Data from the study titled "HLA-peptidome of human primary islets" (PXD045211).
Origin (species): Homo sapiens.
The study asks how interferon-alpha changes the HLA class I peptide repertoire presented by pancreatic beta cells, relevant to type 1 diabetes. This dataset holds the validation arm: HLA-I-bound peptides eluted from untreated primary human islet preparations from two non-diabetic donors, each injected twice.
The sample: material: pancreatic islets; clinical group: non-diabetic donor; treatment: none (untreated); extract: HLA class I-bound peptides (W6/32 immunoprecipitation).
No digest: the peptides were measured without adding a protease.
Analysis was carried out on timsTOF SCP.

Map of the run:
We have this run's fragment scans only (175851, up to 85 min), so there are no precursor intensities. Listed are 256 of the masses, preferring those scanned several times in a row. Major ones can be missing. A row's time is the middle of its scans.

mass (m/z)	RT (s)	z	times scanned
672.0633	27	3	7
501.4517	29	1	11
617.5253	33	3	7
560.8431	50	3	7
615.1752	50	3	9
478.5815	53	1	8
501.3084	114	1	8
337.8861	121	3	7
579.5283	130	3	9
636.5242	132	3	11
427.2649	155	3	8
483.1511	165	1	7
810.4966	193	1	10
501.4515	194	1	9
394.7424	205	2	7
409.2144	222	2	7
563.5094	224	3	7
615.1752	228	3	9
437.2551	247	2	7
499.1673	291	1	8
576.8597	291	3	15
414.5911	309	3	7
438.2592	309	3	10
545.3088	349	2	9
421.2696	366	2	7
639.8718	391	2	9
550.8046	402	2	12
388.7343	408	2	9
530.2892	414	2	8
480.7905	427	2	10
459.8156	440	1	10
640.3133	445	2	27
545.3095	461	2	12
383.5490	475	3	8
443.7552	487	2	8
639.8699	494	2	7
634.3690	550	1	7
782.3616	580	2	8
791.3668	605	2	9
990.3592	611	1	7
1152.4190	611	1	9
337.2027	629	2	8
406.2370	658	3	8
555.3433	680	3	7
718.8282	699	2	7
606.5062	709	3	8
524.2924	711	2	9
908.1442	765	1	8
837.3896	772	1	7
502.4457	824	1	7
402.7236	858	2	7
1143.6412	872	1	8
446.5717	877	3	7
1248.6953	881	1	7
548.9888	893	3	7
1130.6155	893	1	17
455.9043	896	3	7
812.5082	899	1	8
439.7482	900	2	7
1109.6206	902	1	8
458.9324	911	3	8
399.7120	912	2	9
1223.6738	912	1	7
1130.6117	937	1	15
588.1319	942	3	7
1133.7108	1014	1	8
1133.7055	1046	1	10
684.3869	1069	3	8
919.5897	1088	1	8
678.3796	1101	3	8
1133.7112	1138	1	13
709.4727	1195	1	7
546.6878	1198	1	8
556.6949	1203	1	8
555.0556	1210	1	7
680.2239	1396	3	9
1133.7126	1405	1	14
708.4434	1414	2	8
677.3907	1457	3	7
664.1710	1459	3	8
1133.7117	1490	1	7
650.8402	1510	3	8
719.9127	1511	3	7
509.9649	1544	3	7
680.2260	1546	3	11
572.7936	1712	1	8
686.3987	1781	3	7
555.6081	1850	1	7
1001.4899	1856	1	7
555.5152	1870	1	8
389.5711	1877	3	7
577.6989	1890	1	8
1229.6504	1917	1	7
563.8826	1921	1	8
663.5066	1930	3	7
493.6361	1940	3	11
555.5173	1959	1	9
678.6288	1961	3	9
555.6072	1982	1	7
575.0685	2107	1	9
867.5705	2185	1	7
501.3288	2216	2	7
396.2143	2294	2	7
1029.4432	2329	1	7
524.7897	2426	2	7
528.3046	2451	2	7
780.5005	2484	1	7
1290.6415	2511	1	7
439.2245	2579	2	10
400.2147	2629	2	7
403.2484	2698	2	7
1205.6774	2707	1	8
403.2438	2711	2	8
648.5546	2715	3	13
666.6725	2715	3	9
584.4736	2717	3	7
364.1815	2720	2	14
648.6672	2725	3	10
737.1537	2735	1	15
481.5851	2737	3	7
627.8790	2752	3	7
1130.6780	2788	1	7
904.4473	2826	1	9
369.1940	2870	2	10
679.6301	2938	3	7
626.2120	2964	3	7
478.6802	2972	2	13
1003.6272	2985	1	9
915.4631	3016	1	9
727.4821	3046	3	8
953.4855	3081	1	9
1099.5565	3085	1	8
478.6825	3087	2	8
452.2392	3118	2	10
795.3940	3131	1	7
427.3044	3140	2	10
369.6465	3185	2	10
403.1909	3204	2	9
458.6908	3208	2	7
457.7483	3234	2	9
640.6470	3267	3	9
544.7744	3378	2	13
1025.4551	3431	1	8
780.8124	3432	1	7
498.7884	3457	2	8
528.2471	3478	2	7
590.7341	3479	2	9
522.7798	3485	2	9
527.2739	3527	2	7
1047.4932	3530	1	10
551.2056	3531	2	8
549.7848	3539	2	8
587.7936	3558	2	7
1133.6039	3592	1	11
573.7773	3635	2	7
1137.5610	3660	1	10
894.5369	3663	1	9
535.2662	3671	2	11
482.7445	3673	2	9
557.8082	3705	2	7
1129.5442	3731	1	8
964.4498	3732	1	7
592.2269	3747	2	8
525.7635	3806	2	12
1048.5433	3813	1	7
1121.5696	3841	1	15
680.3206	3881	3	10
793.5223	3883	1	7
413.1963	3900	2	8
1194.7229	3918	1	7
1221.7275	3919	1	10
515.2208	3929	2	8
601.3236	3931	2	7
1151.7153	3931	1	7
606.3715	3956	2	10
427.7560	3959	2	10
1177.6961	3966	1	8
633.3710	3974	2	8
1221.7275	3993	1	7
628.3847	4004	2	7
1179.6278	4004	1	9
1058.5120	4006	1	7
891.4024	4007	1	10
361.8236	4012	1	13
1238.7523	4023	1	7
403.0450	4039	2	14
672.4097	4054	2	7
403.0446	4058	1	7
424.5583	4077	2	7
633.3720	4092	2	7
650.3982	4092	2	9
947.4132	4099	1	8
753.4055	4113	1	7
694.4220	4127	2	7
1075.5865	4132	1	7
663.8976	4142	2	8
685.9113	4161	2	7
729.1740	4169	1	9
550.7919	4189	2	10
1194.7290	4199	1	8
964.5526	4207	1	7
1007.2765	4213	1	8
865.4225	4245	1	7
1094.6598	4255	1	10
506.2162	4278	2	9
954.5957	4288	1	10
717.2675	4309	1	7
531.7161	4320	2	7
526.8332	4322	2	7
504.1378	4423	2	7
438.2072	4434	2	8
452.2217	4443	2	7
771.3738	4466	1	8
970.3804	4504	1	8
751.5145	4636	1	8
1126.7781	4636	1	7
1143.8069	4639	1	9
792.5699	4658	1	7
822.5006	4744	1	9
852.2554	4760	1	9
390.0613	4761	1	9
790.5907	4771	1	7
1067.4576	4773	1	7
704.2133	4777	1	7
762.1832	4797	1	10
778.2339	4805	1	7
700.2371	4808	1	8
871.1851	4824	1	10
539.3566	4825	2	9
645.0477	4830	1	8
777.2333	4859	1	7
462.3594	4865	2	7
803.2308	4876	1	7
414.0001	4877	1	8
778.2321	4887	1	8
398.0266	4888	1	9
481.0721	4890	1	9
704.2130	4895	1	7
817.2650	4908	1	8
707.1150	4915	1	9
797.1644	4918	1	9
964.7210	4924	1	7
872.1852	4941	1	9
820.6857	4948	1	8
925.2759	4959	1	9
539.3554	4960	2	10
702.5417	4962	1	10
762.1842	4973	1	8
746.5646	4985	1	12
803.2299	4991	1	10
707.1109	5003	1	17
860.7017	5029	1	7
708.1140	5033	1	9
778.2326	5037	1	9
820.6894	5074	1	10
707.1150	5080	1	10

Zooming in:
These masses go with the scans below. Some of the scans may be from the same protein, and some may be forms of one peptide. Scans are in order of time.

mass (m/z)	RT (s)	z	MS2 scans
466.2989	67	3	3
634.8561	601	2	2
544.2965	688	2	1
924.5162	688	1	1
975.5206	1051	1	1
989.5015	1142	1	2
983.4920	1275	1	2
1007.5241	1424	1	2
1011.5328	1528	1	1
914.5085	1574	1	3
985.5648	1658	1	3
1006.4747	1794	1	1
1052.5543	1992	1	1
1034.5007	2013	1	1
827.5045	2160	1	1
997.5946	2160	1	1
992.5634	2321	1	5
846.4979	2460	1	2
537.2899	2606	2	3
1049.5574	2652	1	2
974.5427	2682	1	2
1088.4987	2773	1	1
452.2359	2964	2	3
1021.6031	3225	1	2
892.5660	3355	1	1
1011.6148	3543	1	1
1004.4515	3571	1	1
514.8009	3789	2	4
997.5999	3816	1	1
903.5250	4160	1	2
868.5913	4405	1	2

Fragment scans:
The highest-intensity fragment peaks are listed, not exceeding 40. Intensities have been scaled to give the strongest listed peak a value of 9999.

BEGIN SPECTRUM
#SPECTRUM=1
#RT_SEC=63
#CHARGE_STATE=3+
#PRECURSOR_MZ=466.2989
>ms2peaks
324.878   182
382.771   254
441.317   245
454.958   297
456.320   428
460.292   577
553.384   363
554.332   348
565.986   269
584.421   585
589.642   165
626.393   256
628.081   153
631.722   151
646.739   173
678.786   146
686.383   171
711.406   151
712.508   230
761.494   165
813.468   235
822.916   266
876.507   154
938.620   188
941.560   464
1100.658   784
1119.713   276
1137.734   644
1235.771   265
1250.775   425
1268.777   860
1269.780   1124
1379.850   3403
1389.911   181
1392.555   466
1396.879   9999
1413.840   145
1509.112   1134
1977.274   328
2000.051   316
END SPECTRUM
Best hit: KMKAPEKKPLVK
Match probability: 99%
Not ruled out: -
Protein: Catenin alpha-1 (CTNNA1, P35221) (or a close relative)
Identified fragments:
y4: 456.320
y5: 584.421
y6: 712.508
y8: 938.620
y10: 1137.734
y11: 1268.777
b7: 813.468
b8: 941.560
b11: 1250.775
y10-H2O: 1119.713
y11-NH3++: 626.393
precursor-H2O+++: 460.292
precursor: 1396.879
y11 isotope: 1269.780

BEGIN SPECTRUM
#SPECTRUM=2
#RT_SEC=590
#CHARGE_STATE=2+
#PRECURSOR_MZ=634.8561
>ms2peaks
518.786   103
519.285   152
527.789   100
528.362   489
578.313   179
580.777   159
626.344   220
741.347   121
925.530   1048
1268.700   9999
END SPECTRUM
Best hit: LTEPNADPRKK
Match probability: 90%
Not ruled out: -
Protein: Importin-7 (IPO7, O95373)
Identified fragments:
y4: 528.362
y8: 925.530
y9++: 527.789
y10++: 578.313
b7: 741.347
y9-H2O++: 518.786
precursor-NH3++: 626.344
precursor: 1268.700

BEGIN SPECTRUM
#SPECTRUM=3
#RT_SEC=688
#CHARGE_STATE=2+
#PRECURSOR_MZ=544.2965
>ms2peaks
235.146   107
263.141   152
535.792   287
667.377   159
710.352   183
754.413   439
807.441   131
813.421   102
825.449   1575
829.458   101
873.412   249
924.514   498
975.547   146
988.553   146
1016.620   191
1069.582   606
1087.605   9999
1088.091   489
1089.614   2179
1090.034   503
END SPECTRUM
Best hit: YVASTKYQK
Match probability: 99%
Not ruled out: -
Protein: Catenin alpha-1 (CTNNA1, P35221) (or a close relative)
Identified fragments:
y5: 667.377
y6: 754.413
y7: 825.449
y8: 924.514
b2: 263.141
b7: 813.421
y7-H2O: 807.441
a2: 235.146
precursor-NH3++: 535.792

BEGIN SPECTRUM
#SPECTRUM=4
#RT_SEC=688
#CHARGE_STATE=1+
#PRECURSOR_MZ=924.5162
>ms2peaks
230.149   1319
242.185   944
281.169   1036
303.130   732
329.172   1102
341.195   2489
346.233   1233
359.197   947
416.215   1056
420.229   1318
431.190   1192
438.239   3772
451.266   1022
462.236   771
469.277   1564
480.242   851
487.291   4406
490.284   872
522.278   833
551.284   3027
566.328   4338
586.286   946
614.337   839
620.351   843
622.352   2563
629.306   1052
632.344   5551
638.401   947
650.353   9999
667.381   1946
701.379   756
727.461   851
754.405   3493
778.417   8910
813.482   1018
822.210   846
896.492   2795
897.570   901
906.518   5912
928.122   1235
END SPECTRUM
Against scan 3, the neutral mass is about 163.07 Da lighter. The peaks in common include scan 3's y5 and y6. Shifted by that mass: scan 3's b7 to 650.353 (b6 here).
Best hit: VASTKYQK
Match probability: 99%
Not ruled out: -
Protein: Catenin alpha-1 (CTNNA1, P35221) (or a close relative)
Identified fragments:
y3: 438.239
y4: 566.328
y5: 667.381
y6: 754.405
b4: 359.197
b5: 487.291
b6: 650.353
b7: 778.417
y3-H2O: 420.229
b5-H2O: 469.277
b6-H2O: 632.344
a3: 230.149
a6: 622.352
precursor-H2O: 906.518
internal STKY: 480.242

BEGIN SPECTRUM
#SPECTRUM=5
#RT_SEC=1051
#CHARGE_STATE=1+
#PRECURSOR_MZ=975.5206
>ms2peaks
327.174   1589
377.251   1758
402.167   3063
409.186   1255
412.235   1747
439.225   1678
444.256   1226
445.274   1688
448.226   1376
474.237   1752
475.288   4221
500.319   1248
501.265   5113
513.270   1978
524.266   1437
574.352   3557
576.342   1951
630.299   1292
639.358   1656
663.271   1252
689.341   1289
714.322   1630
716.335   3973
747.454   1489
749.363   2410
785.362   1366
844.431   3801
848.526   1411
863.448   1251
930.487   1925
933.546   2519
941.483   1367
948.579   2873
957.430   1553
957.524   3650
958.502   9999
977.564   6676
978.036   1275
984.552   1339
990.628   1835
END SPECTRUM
Best hit: SQADVSQKL
Match probability: 90%
Not ruled out: RDTQETLL (confidence 5%)
The fragments do not clearly separate these candidates.
Protein: Leucine zipper putative tumor suppressor 3 (LZTS3, O60299)
Identified fragments (top candidate):
y4: 475.288
y5: 574.352
b4: 402.167
b7: 716.335
b8: 844.431
precursor-H2O: 957.524
precursor-NH3: 958.502

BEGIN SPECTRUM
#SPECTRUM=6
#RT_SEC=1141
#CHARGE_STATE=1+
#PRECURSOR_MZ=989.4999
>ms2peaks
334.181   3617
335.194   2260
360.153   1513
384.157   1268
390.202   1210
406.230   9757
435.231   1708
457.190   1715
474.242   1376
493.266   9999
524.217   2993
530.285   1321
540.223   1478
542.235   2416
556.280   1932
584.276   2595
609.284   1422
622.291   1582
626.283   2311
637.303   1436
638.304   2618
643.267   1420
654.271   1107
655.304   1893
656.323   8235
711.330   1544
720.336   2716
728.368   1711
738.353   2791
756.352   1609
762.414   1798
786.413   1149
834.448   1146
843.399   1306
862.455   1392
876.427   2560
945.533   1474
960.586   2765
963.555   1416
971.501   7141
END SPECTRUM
Best hit: IGYYSATSK
Match probability: 99%
Not ruled out: -
Protein: Constitutive coactivator of PPAR-gamma-like protein 1 (FAM120A, Q9NZB2)
Identified fragments:
y3: 335.194
y4: 406.230
y5: 493.266
y6: 656.323
y8: 876.427
b3: 334.181
b5: 584.276
b6: 655.304
b7: 756.352
b8: 843.399
y6-H2O: 638.304
b6-H2O: 637.303
b7-H2O: 738.353
a5: 556.280
a7: 728.368
precursor-H2O: 971.501
internal GYY: 384.157

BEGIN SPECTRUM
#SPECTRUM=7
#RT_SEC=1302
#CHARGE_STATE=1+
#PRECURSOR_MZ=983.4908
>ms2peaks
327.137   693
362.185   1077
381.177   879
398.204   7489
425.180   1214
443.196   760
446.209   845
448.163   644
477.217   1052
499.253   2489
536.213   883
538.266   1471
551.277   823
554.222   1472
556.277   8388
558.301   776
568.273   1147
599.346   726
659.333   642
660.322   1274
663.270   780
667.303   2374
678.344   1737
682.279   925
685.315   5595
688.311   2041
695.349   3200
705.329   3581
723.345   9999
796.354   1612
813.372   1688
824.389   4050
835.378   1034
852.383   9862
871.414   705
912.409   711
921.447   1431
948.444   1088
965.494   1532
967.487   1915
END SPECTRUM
Best hit: GLQEGTHEL
Match probability: 99%
Not ruled out: -
Protein: Signal recognition particle subunit SRP72 (SRP72, O76094)
Identified fragments:
y3: 398.204
y4: 499.253
y5: 556.277
y6: 685.315
y7: 813.372
b7: 723.345
b8: 852.383
y5-H2O: 538.266
y6-H2O: 667.303
y7-NH3: 796.354
b6-H2O: 568.273
b7-H2O: 705.329
a7: 695.349
a8: 824.389
internal EGTH: 425.180

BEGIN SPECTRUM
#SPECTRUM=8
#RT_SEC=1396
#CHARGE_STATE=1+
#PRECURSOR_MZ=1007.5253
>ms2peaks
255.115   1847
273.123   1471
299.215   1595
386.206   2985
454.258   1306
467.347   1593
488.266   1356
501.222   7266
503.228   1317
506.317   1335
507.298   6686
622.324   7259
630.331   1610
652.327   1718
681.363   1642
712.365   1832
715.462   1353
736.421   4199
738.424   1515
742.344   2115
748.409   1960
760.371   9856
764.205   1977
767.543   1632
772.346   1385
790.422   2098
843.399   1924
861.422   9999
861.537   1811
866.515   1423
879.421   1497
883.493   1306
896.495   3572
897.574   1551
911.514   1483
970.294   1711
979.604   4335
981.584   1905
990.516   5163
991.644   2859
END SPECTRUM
Best hit: NSAIDKMTK
Match probability: 99%
Not ruled out: -
Protein: Catenin alpha-1 (CTNNA1, P35221)
Identified fragments:
y4: 507.298
y5: 622.324
b3: 273.123
b4: 386.206
b7: 760.371
b8: 861.422
b8-H2O: 843.399
precursor-NH3: 990.516

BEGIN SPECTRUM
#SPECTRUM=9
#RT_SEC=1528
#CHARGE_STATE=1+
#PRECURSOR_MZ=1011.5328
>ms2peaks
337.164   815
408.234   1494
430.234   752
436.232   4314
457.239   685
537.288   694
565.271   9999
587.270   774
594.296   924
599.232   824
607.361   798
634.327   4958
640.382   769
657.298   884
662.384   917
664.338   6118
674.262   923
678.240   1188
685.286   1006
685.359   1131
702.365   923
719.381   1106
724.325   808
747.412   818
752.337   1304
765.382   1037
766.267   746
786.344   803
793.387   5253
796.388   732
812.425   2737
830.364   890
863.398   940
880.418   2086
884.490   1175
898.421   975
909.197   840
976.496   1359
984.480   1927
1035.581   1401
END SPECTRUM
Best hit: AQHVEVESI
Match probability: 99%
Not ruled out: -
Protein: WW domain-binding protein 11 (WBP11, Q9Y2W2)
Identified fragments:
y7: 812.425
b3: 337.164
b4: 436.232
b5: 565.271
b6: 664.338
b7: 793.387
b8: 880.418
b8-NH3: 863.398
a4: 408.234
a5: 537.288
a7: 765.382

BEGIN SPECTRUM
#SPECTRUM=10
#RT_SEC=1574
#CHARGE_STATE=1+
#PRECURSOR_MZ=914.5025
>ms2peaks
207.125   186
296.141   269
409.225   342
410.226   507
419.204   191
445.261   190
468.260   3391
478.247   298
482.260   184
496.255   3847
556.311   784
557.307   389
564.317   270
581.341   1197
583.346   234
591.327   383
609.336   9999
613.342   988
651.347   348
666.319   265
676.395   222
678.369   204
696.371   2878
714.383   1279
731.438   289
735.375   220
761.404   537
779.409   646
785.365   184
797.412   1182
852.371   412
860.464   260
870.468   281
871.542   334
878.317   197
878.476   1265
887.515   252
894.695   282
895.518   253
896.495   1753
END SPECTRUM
Best hit: SLTGHISTV
Match probability: 99%
Not ruled out: -
Protein: Pleiotropic regulator 1 (PLRG1, O43660)
Identified fragments:
y5: 556.311
y6: 613.342
y7: 714.383
b5: 496.255
b6: 609.336
b7: 696.371
b8: 797.412
b5-H2O: 478.247
b6-H2O: 591.327
b7-H2O: 678.369
b8-H2O: 779.409
a5: 468.260
a6: 581.341
precursor-H2O: 896.495
internal TGH: 296.141
internal LTGH: 409.225
y5 isotope: 557.307

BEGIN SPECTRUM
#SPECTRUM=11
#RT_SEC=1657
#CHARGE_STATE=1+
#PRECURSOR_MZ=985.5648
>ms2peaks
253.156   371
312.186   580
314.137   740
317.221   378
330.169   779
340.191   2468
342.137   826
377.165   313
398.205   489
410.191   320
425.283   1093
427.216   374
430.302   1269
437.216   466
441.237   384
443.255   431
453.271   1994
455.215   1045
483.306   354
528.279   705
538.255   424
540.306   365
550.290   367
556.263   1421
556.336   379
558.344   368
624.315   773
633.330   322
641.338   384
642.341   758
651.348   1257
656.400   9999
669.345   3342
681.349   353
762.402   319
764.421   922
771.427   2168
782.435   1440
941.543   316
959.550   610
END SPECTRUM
Best hit: TIDPELLGK
Match probability: 98%
Not ruled out: -
Protein: N-acetylglucosamine-6-sulfatase (GNS, P15586)
Identified fragments:
y3: 317.221
y4: 430.302
y6: 656.400
y7: 771.427
b3: 330.169
b4: 427.216
b5: 556.263
b6: 669.345
b7: 782.435
b5-H2O: 538.255
b6-H2O: 651.348
b7-H2O: 764.421
internal PEL: 340.191
internal PELL: 453.271
internal IDPE: 455.215

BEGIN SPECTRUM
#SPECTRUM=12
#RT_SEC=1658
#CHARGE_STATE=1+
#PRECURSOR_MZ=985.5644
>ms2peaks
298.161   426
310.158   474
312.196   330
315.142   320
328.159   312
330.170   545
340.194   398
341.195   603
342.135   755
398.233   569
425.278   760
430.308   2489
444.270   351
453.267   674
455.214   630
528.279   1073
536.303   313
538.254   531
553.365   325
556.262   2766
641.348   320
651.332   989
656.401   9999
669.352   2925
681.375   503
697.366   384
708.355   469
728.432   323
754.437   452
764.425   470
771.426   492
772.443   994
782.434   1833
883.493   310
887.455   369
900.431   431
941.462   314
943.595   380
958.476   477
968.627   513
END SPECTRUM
Same precursor as scan 11 and at about the same time. The peaks in common include that scan's b3, b5, b6, b7, y4, y6 and y7.
Best hit: TIDPELLGK
Match probability: 98%
Not ruled out: -
Protein: N-acetylglucosamine-6-sulfatase (GNS, P15586)
Identified fragments:
y4: 430.308
y6: 656.401
y7: 771.426
b3: 330.170
b5: 556.262
b6: 669.352
b7: 782.434
b5-H2O: 538.254
b6-H2O: 651.332
b7-H2O: 764.425
a6: 641.348
a7: 754.437
internal PEL: 340.194
internal DPE: 342.135
internal PELL: 453.267
internal IDPE: 455.214

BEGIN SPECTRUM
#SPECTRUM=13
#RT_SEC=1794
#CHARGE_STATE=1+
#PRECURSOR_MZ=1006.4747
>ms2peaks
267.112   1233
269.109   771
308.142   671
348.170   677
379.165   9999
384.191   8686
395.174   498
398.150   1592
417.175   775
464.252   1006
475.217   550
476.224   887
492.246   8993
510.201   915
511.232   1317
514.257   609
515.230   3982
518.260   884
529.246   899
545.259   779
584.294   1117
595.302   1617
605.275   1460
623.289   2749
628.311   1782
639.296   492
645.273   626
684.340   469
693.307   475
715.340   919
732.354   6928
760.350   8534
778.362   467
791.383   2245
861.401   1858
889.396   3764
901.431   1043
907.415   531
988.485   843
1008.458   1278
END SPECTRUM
Best hit: SQYLMHEV
Match probability: 99%
Not ruled out: -
Protein: Constitutive coactivator of PPAR-gamma-like protein 1 (FAM120A, Q9NZB2)
Identified fragments:
y3: 384.191
y4: 515.230
y5: 628.311
y6: 791.383
b3: 379.165
b4: 492.246
b5: 623.289
b6: 760.350
b7: 889.396
y7-H2O: 901.431
b4-NH3: 475.217
b5-H2O: 605.275
a4: 464.252
a5: 595.302
a6: 732.354
a7: 861.401
internal HE: 267.112
internal MH: 269.109
internal MHE: 398.150
internal LMHE: 511.232
internal YLMH: 545.259

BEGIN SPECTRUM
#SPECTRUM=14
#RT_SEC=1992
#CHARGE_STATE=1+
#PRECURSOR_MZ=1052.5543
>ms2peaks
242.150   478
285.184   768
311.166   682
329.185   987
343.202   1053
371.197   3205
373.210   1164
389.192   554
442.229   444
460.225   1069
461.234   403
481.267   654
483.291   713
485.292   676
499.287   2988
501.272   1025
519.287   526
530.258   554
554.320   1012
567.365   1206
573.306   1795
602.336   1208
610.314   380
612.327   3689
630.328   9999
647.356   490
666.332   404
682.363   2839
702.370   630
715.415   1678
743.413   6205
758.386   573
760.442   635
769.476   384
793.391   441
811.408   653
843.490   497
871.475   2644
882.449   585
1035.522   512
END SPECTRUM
Best hit: AVAEKMLQY
Match probability: 99%
Not ruled out: -
Protein: StAR-related lipid transfer protein 5 (STARD5, Q9NSY2)
Identified fragments:
y5: 682.363
y6: 811.408
y7: 882.449
b3: 242.150
b4: 371.197
b5: 499.287
b6: 630.328
b7: 743.413
b8: 871.475
y6-H2O: 793.391
b5-H2O: 481.267
b6-H2O: 612.327
a4: 343.202
a6: 602.336
a7: 715.415
a8: 843.490
precursor-NH3: 1035.522
internal AEK: 329.185
internal EKM: 389.192
internal AEKM: 460.225
internal AEKM isotope: 461.234

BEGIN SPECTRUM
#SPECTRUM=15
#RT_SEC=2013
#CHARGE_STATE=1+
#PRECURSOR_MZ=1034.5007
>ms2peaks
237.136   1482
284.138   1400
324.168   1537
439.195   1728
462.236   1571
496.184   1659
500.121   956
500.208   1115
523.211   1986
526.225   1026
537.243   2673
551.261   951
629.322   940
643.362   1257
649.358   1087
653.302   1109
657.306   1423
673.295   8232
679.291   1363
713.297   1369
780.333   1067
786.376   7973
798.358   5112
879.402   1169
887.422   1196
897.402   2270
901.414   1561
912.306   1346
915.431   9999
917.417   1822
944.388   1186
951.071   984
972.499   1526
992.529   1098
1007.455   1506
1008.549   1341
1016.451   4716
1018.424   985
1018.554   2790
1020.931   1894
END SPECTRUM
Best hit: HVSDSFLET
Match probability: 99%
Not ruled out: -
Protein: Catenin alpha-1 (CTNNA1, P35221)
Identified fragments:
y7: 798.358
y8: 897.402
b2: 237.136
b3: 324.168
b4: 439.195
b5: 526.225
b6: 673.295
b7: 786.376
b8: 915.431
y7-H2O: 780.333
y8-H2O: 879.402
a8: 887.422
precursor-H2O: 1016.451

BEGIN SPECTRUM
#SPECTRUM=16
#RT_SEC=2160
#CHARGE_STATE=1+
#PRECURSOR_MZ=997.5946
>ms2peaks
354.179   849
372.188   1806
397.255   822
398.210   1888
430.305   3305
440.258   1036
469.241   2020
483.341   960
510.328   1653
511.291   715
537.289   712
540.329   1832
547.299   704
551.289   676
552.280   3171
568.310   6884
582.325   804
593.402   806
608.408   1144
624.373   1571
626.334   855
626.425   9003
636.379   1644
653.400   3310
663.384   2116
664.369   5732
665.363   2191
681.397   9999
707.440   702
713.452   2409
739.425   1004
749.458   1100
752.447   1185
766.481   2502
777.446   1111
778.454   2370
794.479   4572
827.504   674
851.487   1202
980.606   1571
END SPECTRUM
Best hit: GLNSPVLIGK
Match probability: 90%
Not ruled out: -
Protein: Beta-alanine-activating enzyme (AASDH, Q4L235)
Identified fragments:
y4: 430.305
y6: 626.425
y7: 713.452
y8: 827.504
b4: 372.188
b5: 469.241
b6: 568.310
b7: 681.397
b8: 794.479
b9: 851.487
b6-NH3: 551.289
b7-H2O: 663.384
b7-NH3: 664.369
b8-NH3: 777.446
a7: 653.400
a8: 766.481
internal NSPV: 398.210
Another precursor seems to contribute: TLAEHIIEA, charge 1, m/z 996.55; its peaks: b5 552.280, y5 582.325, b6 665.363, b7 778.454

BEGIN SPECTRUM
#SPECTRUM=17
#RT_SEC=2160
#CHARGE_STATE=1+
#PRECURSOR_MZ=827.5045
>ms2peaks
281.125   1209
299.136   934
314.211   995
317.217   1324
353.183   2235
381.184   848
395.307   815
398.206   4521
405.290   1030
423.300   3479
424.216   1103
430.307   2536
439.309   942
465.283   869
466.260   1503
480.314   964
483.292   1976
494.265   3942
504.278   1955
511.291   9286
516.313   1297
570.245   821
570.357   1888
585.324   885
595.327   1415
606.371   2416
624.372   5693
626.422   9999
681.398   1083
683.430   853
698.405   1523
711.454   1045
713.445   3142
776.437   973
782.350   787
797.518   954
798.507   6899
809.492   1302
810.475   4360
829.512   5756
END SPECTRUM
Against scan 16, the neutral mass is about 170.09 Da lighter. The peaks in common include that scan's y4, y6 and y7. Moved by the same mass: scan 16's b9 to 681.398 (b7 here).
Best hit: NSPVLIGK
Match probability: 99%
Not ruled out: -
Protein: Beta-alanine-activating enzyme (AASDH, Q4L235)
Identified fragments:
y3: 317.217
y4: 430.307
y6: 626.422
y7: 713.445
b3: 299.136
b4: 398.206
b5: 511.291
b6: 624.372
b7: 681.398
b4-NH3: 381.184
b5-NH3: 494.265
b6-H2O: 606.371
a5: 483.292
precursor-H2O: 809.492
precursor-NH3: 810.475
internal PVLI: 423.300
internal PVLIG: 480.314

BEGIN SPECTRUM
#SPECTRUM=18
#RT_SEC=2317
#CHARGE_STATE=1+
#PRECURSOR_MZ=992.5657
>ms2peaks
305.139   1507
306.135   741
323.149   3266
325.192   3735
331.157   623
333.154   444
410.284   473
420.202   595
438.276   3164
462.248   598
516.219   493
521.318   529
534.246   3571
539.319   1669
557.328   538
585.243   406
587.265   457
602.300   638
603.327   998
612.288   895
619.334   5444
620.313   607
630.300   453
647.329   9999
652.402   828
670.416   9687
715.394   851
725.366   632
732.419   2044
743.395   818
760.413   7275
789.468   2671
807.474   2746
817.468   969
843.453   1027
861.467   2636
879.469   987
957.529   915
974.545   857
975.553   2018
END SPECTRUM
Best hit: GQHPNIITL
Match probability: 99%
Not ruled out: -
Protein: Ribosomal protein S6 kinase alpha-6 (RPS6KA6, Q9UK32) (or a close relative)
Identified fragments:
y6: 670.416
y7: 807.474
b3: 323.149
b4: 420.202
b5: 534.246
b6: 647.329
b7: 760.413
b8: 861.467
y6-H2O: 652.402
y7-H2O: 789.468
b6-NH3: 630.300
b7-NH3: 743.395
b8-H2O: 843.453
a6: 619.334
a7: 732.419
precursor-H2O: 974.545
internal PNI: 325.192
internal PNII: 438.276
internal HPNI: 462.248
internal PNIIT: 539.319

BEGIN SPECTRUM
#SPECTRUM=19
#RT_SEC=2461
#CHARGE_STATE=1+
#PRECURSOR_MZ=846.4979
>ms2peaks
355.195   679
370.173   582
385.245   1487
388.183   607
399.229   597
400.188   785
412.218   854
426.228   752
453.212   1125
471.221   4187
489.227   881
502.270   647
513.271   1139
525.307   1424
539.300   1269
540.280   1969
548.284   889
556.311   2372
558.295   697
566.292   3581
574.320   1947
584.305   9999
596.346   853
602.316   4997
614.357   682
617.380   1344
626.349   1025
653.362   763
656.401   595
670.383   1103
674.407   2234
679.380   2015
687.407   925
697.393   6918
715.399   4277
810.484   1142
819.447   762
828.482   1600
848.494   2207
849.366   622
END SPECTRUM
Best hit: TAGGTTLIL
Match probability: 80%
Not ruled out: ATGTGTLLL (confidence 10%)
Identified fragments (top candidate):
y6: 617.380
y7: 674.407
b5: 388.183
b6: 489.227
b7: 602.316
b8: 715.399
y7-H2O: 656.401
b5-H2O: 370.173
b6-H2O: 471.221
b7-H2O: 584.305
b8-H2O: 697.393
a7: 574.320
a8: 687.407
precursor-H2O: 828.482

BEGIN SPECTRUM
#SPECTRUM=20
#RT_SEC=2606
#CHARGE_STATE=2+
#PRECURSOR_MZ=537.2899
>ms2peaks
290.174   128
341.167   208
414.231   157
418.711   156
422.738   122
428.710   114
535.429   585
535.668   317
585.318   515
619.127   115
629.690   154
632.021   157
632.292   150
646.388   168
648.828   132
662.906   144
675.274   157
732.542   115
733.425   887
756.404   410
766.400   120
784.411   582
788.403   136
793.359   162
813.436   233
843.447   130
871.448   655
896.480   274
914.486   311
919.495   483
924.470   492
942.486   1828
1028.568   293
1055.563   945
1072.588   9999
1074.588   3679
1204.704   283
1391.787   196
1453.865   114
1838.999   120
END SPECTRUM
Best hit: GPWSRSLSAL
Match probability: 98%
Not ruled out: -
Protein: Cadherin-1 (CDH1, P12830)
Identified fragments:
y3: 290.174
y6: 646.388
y7: 733.425
y8: 919.495
b3: 341.167
b7: 784.411
b8: 871.448
b9: 942.486
b7-H2O: 766.400
b9-H2O: 924.470
a8: 843.447
a9: 914.486

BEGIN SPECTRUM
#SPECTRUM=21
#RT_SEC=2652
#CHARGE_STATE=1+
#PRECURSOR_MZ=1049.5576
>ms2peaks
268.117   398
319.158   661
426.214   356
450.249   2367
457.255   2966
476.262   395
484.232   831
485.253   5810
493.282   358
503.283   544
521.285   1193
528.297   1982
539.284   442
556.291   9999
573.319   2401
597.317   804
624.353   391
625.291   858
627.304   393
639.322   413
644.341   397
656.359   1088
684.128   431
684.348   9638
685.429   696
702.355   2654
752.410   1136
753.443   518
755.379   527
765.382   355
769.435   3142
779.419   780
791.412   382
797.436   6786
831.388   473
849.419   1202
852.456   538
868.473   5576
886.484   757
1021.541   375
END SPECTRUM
Best hit: SLFHAQLAY
Match probability: 99%
Not ruled out: -
Protein: Serine/threonine-protein phosphatase 2A 56 kDa regulatory subunit epsilon isoform (PPP2R5E, Q16537)
Identified fragments:
y6: 702.355
y7: 849.419
b4: 485.253
b5: 556.291
b6: 684.348
b7: 797.436
b8: 868.473
b7-H2O: 779.419
a4: 457.255
a5: 528.297
a6: 656.359
a7: 769.435
internal HAQL: 450.249
internal FHAQ: 484.232

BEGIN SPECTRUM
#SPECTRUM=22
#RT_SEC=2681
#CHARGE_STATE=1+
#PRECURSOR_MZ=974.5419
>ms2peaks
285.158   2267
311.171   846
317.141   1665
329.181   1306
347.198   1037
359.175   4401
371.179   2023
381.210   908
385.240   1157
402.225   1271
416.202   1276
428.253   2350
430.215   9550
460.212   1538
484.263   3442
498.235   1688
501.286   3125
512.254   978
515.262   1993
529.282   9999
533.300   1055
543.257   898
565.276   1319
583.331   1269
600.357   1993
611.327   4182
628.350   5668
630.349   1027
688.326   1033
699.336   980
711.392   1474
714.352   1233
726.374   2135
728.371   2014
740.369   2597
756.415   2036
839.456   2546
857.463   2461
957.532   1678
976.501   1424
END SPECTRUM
Best hit: LMNAVVQTV
Match probability: 99%
Not ruled out: -
Protein: Catenin alpha-1 (CTNNA1, P35221) (or a close relative)
Identified fragments:
y3: 347.198
b3: 359.175
b4: 430.215
b5: 529.282
b6: 628.350
b7: 756.415
b8: 857.463
y3-H2O: 329.181
y4-H2O: 428.253
b5-NH3: 512.254
b6-NH3: 611.327
b8-H2O: 839.456
a4: 402.225
a5: 501.286
a6: 600.357
precursor-NH3: 957.532
internal NAV: 285.158
internal MNAV: 416.202

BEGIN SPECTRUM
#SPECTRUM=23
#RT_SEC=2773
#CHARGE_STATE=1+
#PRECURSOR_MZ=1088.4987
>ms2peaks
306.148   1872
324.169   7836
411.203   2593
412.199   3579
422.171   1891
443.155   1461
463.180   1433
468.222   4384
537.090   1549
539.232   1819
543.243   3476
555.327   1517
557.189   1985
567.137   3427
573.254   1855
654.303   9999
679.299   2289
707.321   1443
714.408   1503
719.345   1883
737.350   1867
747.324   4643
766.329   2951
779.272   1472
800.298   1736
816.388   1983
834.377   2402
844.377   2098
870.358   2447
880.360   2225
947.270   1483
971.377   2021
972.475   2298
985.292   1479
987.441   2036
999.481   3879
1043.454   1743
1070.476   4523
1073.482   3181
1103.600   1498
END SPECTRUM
Best hit: AFSEWGSPHA
Match probability: 99%
Not ruled out: -
Protein: Pancreatic polypeptide prohormone (PPY, P01298)
Identified fragments:
y3: 324.169
y4: 411.203
y5: 468.222
y6: 654.303
b3: 306.148
b7-H2O: 747.324
b8-H2O: 844.377
precursor-H2O: 1070.476

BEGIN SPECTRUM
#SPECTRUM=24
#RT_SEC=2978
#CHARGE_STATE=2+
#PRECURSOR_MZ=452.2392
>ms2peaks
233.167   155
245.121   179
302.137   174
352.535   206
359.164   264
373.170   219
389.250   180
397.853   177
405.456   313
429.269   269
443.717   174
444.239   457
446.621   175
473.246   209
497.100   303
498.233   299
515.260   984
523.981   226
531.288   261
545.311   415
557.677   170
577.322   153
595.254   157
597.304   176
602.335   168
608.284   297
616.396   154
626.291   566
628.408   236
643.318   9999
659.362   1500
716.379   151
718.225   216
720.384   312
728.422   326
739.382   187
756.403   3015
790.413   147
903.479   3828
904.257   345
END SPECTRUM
Best hit: FIQRGGPE
Match probability: 99%
Not ruled out: -
Protein: Alpha-ketoglutarate dehydrogenase component 4 (KGD4, P82909)
Identified fragments:
y2: 245.121
y3: 302.137
y4: 359.164
y5: 515.260
y6: 643.318
b4: 545.311
b5: 602.335
b6: 659.362
b7: 756.403
y5-NH3: 498.233
y6-NH3: 626.291
b7-NH3: 739.382
a2: 233.167
a7: 728.422
precursor-NH3++: 443.717
precursor: 903.479

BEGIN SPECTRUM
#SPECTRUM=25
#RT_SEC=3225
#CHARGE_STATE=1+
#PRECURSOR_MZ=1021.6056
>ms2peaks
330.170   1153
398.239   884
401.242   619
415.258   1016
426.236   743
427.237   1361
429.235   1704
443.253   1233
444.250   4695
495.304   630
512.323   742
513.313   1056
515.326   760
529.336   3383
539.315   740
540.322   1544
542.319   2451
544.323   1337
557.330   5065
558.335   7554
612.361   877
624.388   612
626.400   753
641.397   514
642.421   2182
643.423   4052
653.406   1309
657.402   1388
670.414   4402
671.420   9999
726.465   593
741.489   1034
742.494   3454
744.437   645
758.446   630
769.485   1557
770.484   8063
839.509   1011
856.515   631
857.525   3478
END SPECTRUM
Best hit: KVTDIIVSF
Match probability: 99%
Not ruled out: -
Protein: Myosin-14 (MYH14, Q7Z406)
Identified fragments:
b4: 444.250
b5: 557.330
b6: 670.414
b7: 769.485
b8: 856.515
b4-H2O: 426.236
b5-H2O: 539.315
a5: 529.336
a6: 642.421
a7: 741.489
internal TDI: 330.170
internal VTDI: 429.235
internal TDII: 443.253

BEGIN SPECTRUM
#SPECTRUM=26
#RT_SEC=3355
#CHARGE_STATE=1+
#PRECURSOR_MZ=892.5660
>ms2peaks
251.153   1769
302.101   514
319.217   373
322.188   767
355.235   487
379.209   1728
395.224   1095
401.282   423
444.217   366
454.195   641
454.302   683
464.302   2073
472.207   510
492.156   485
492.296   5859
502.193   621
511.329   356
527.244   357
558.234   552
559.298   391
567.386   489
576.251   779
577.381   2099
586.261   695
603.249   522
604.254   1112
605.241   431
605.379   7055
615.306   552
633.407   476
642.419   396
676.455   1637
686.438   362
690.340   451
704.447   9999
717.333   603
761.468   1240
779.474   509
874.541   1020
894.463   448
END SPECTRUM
Best hit: HLAGILVGL
Match probability: 80%
Not ruled out: LHQLLVVA (confidence 20%)
The fragments do not clearly separate these candidates.
Protein: Rhomboid-related protein 4 (RHBDD1, Q8TEB9), if the peptide is right
Identified fragments (top candidate):
y7: 642.419
b2: 251.153
b3: 322.188
b4: 379.209
b5: 492.296
b6: 605.379
b7: 704.447
b8: 761.468
b7-H2O: 686.438
a5: 464.302
a6: 577.381
a7: 676.455
internal LAGI: 355.235

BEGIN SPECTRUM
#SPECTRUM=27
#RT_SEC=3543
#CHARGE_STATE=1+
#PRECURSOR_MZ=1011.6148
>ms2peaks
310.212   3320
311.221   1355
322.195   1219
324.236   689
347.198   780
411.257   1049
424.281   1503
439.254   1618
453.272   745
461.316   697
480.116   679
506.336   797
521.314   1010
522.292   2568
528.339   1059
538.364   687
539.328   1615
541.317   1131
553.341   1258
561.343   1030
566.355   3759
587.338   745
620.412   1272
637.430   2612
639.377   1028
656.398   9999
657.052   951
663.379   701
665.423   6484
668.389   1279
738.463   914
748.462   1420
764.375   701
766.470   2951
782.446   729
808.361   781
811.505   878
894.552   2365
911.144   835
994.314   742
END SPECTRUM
Best hit: LLEPLVTQV
Match probability: 99%
Not ruled out: -
Protein: Catenin alpha-1 (CTNNA1, P35221) (or a close relative)
Identified fragments:
y6: 656.398
b4: 453.272
b5: 566.355
b6: 665.423
b7: 766.470
y6-NH3: 639.377
b7-H2O: 748.462
a5: 538.364
a6: 637.430
internal PLV: 310.212
internal PLVT: 411.257
internal EPLV: 439.254
internal PLV isotope: 311.221

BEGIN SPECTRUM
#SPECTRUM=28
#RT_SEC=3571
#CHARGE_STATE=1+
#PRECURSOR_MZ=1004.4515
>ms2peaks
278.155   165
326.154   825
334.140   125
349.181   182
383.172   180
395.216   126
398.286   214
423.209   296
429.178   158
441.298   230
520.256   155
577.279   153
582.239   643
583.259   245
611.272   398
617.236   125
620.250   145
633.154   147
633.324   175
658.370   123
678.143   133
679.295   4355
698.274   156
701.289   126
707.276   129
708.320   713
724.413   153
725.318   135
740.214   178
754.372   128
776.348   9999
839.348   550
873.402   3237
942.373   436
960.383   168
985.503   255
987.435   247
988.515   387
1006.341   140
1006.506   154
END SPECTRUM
Best hit: MPPPPGMMF
Match probability: 99%
Not ruled out: -
Protein: Transcription elongation regulator 1 (TCERG1, O14776)
Identified fragments:
y5: 582.239
y6: 679.295
y7: 776.348
y8: 873.402
b3: 326.154
b4: 423.209
b5: 520.256
b6: 577.279
b7: 708.320
b8: 839.348
a4: 395.216
internal PPPG: 349.181
internal PPGM: 383.172
internal PPPGMM: 611.272

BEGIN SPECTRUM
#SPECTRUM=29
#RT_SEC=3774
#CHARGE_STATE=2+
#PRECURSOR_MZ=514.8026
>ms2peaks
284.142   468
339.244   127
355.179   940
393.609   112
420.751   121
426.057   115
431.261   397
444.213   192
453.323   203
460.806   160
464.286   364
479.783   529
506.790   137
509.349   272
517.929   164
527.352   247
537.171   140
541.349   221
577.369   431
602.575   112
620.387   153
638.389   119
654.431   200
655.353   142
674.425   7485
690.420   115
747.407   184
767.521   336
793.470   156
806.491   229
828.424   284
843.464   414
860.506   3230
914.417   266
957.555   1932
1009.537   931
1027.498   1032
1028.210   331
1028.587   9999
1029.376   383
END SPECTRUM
Best hit: APWPLKLGF
Match probability: 99%
Not ruled out: -
Protein: Unconventional myosin-IXb (MYO9B, Q13459)
Identified fragments:
y4: 464.286
y5: 577.369
y6: 674.425
y7: 860.506
y8: 957.555
b3: 355.179
b7: 806.491
y7-NH3: 843.464
precursor: 1028.587
internal PW: 284.142
internal PLK: 339.244
internal PLKLG: 509.349

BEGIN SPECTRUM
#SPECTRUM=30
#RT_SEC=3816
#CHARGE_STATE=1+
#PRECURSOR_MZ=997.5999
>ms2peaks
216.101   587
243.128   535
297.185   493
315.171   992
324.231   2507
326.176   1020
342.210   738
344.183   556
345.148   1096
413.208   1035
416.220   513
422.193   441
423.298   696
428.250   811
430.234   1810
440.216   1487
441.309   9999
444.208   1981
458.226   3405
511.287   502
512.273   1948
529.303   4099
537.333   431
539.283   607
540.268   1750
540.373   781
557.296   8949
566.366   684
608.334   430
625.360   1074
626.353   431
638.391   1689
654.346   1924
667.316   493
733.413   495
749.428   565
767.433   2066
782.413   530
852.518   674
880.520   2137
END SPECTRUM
Best hit: LETNVPLLV
Match probability: 99%
Not ruled out: -
Protein: Catenin alpha-1 (CTNNA1, P35221) (or a close relative)
Identified fragments:
y4: 441.309
y5: 540.373
b3: 344.183
b4: 458.226
b5: 557.296
b6: 654.346
b7: 767.433
b8: 880.520
y4-H2O: 423.298
b4-H2O: 440.216
b5-H2O: 539.283
b5-NH3: 540.268
b7-H2O: 749.428
a4: 430.234
a5: 529.303
a6: 626.353
a8: 852.518
internal TN: 216.101
internal TNV: 315.171
internal PLL: 324.231
internal ETN: 345.148
internal ETNV: 444.208

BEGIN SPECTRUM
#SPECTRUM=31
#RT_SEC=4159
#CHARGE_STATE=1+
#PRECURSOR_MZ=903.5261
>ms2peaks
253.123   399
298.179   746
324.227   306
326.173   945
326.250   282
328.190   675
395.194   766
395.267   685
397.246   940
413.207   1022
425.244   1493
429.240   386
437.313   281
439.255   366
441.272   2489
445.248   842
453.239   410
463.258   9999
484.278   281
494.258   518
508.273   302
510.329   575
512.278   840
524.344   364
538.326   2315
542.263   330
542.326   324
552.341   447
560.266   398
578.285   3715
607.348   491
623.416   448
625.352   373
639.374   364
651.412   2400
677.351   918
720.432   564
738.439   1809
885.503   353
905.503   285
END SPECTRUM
Best hit: IIVDPLSF
Match probability: 99%
Not ruled out: -
Protein: Catenin alpha-1 (CTNNA1, P35221)
Identified fragments:
y2: 253.123
y4: 463.258
y5: 578.285
y6: 677.351
b3: 326.250
b4: 441.272
b5: 538.326
b6: 651.412
b7: 738.439
y4-H2O: 445.248
y5-H2O: 560.266
b7-H2O: 720.432
a5: 510.329
a6: 623.416
precursor-H2O: 885.503
internal PLS: 298.179
internal DPL: 326.173
internal IVD: 328.190
internal DPLS: 413.207
internal IVDP: 425.244

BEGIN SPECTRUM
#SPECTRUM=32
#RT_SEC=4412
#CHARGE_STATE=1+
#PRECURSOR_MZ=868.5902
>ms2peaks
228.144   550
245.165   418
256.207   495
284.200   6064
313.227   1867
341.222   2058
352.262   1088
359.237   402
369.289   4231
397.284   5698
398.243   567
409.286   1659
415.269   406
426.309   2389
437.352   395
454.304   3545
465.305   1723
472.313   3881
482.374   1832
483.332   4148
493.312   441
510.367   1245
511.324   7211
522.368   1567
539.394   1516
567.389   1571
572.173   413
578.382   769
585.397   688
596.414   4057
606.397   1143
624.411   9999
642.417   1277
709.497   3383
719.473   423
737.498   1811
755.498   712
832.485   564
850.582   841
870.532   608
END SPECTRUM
Best hit: ILGILGGIL
Match probability: 99%
Not ruled out: -
Protein: Cadherin-1 (CDH1, P12830)
Identified fragments:
y4: 359.237
y5: 472.313
y6: 585.397
y7: 642.417
y8: 755.498
b3: 284.200
b4: 397.284
b5: 510.367
b6: 567.389
b7: 624.411
b8: 737.498
y4-H2O: 341.222
b7-H2O: 606.397
b8-H2O: 719.473
a3: 256.207
a4: 369.289
a5: 482.374
a6: 539.394
a7: 596.414
a8: 709.497
precursor-H2O: 850.582

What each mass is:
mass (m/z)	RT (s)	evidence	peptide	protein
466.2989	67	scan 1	KMKAPEKKPLVK	CTNNA1 (or a close relative)
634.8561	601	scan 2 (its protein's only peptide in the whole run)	LTEPNADPRKK	IPO7 (rests on one peptide)
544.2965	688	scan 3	YVASTKYQK	CTNNA1 (or a close relative)
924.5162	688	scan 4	VASTKYQK	CTNNA1 (or a close relative)
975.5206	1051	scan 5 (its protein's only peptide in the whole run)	SQADVSQKL	LZTS3 (rests on one peptide)
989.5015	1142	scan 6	IGYYSATSK	FAM120A
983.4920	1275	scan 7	GLQEGTHEL	SRP72
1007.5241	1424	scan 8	NSAIDKMTK	CTNNA1
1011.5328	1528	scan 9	AQHVEVESI	WBP11
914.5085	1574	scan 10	SLTGHISTV	PLRG1
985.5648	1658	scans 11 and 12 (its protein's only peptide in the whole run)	TIDPELLGK	GNS (rests on one peptide)
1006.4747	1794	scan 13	SQYLMHEV	FAM120A
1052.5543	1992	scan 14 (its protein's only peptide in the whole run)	AVAEKMLQY	STARD5 (rests on one peptide)
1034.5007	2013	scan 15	HVSDSFLET	CTNNA1
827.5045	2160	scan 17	NSPVLIGK	AASDH
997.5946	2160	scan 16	GLNSPVLIGK	AASDH
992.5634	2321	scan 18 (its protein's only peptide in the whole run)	GQHPNIITL	RPS6KA6 (or a close relative) (rests on one peptide)
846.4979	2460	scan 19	TAGGTTLIL (uncertain)	-
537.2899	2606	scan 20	GPWSRSLSAL	CDH1
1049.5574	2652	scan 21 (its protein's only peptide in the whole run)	SLFHAQLAY	PPP2R5E (rests on one peptide)
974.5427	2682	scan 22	LMNAVVQTV	CTNNA1 (or a close relative)
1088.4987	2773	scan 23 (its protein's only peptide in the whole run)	AFSEWGSPHA	PPY (rests on one peptide)
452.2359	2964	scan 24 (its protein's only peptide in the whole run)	FIQRGGPE	KGD4 (rests on one peptide)
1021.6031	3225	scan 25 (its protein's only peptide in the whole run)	KVTDIIVSF	MYH14 (rests on one peptide)
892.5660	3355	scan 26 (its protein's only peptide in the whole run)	HLAGILVGL (uncertain)	RHBDD1, if the peptide is right (rests on one peptide)
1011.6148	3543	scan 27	LLEPLVTQV	CTNNA1 (or a close relative)
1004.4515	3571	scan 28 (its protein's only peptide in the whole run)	MPPPPGMMF	TCERG1 (rests on one peptide)
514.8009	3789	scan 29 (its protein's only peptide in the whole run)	APWPLKLGF	MYO9B (rests on one peptide)
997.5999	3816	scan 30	LETNVPLLV	CTNNA1 (or a close relative)
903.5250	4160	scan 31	IIVDPLSF	CTNNA1
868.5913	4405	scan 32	ILGILGGIL	CDH1

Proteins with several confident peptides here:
- Scans 1, 3, 4, 8, 15, 22, 27, 30 and 31: 9 peptides of Catenin alpha-1 (CTNNA1, P35221). These scans cover residues 28-36, 289-296, 365-373, 389-403, 825-833, 837-845 and 860-871 of its 906 residues. 6 of the peptides could also come from a close relative.
- Scans 6 and 13: 2 peptides of Constitutive coactivator of PPAR-gamma-like protein 1 (FAM120A, Q9NZB2). These scans cover residues 215-222 and 325-333 of its 1118 residues.
- Scans 16 and 17: 2 peptides of Beta-alanine-activating enzyme (AASDH, Q4L235). These scans cover residues 721-730 of its 1098 residues.
- Scans 20 and 32: 2 peptides of Cadherin-1 (CDH1, P12830). These scans cover residues 2-11 and 710-718 of its 882 residues.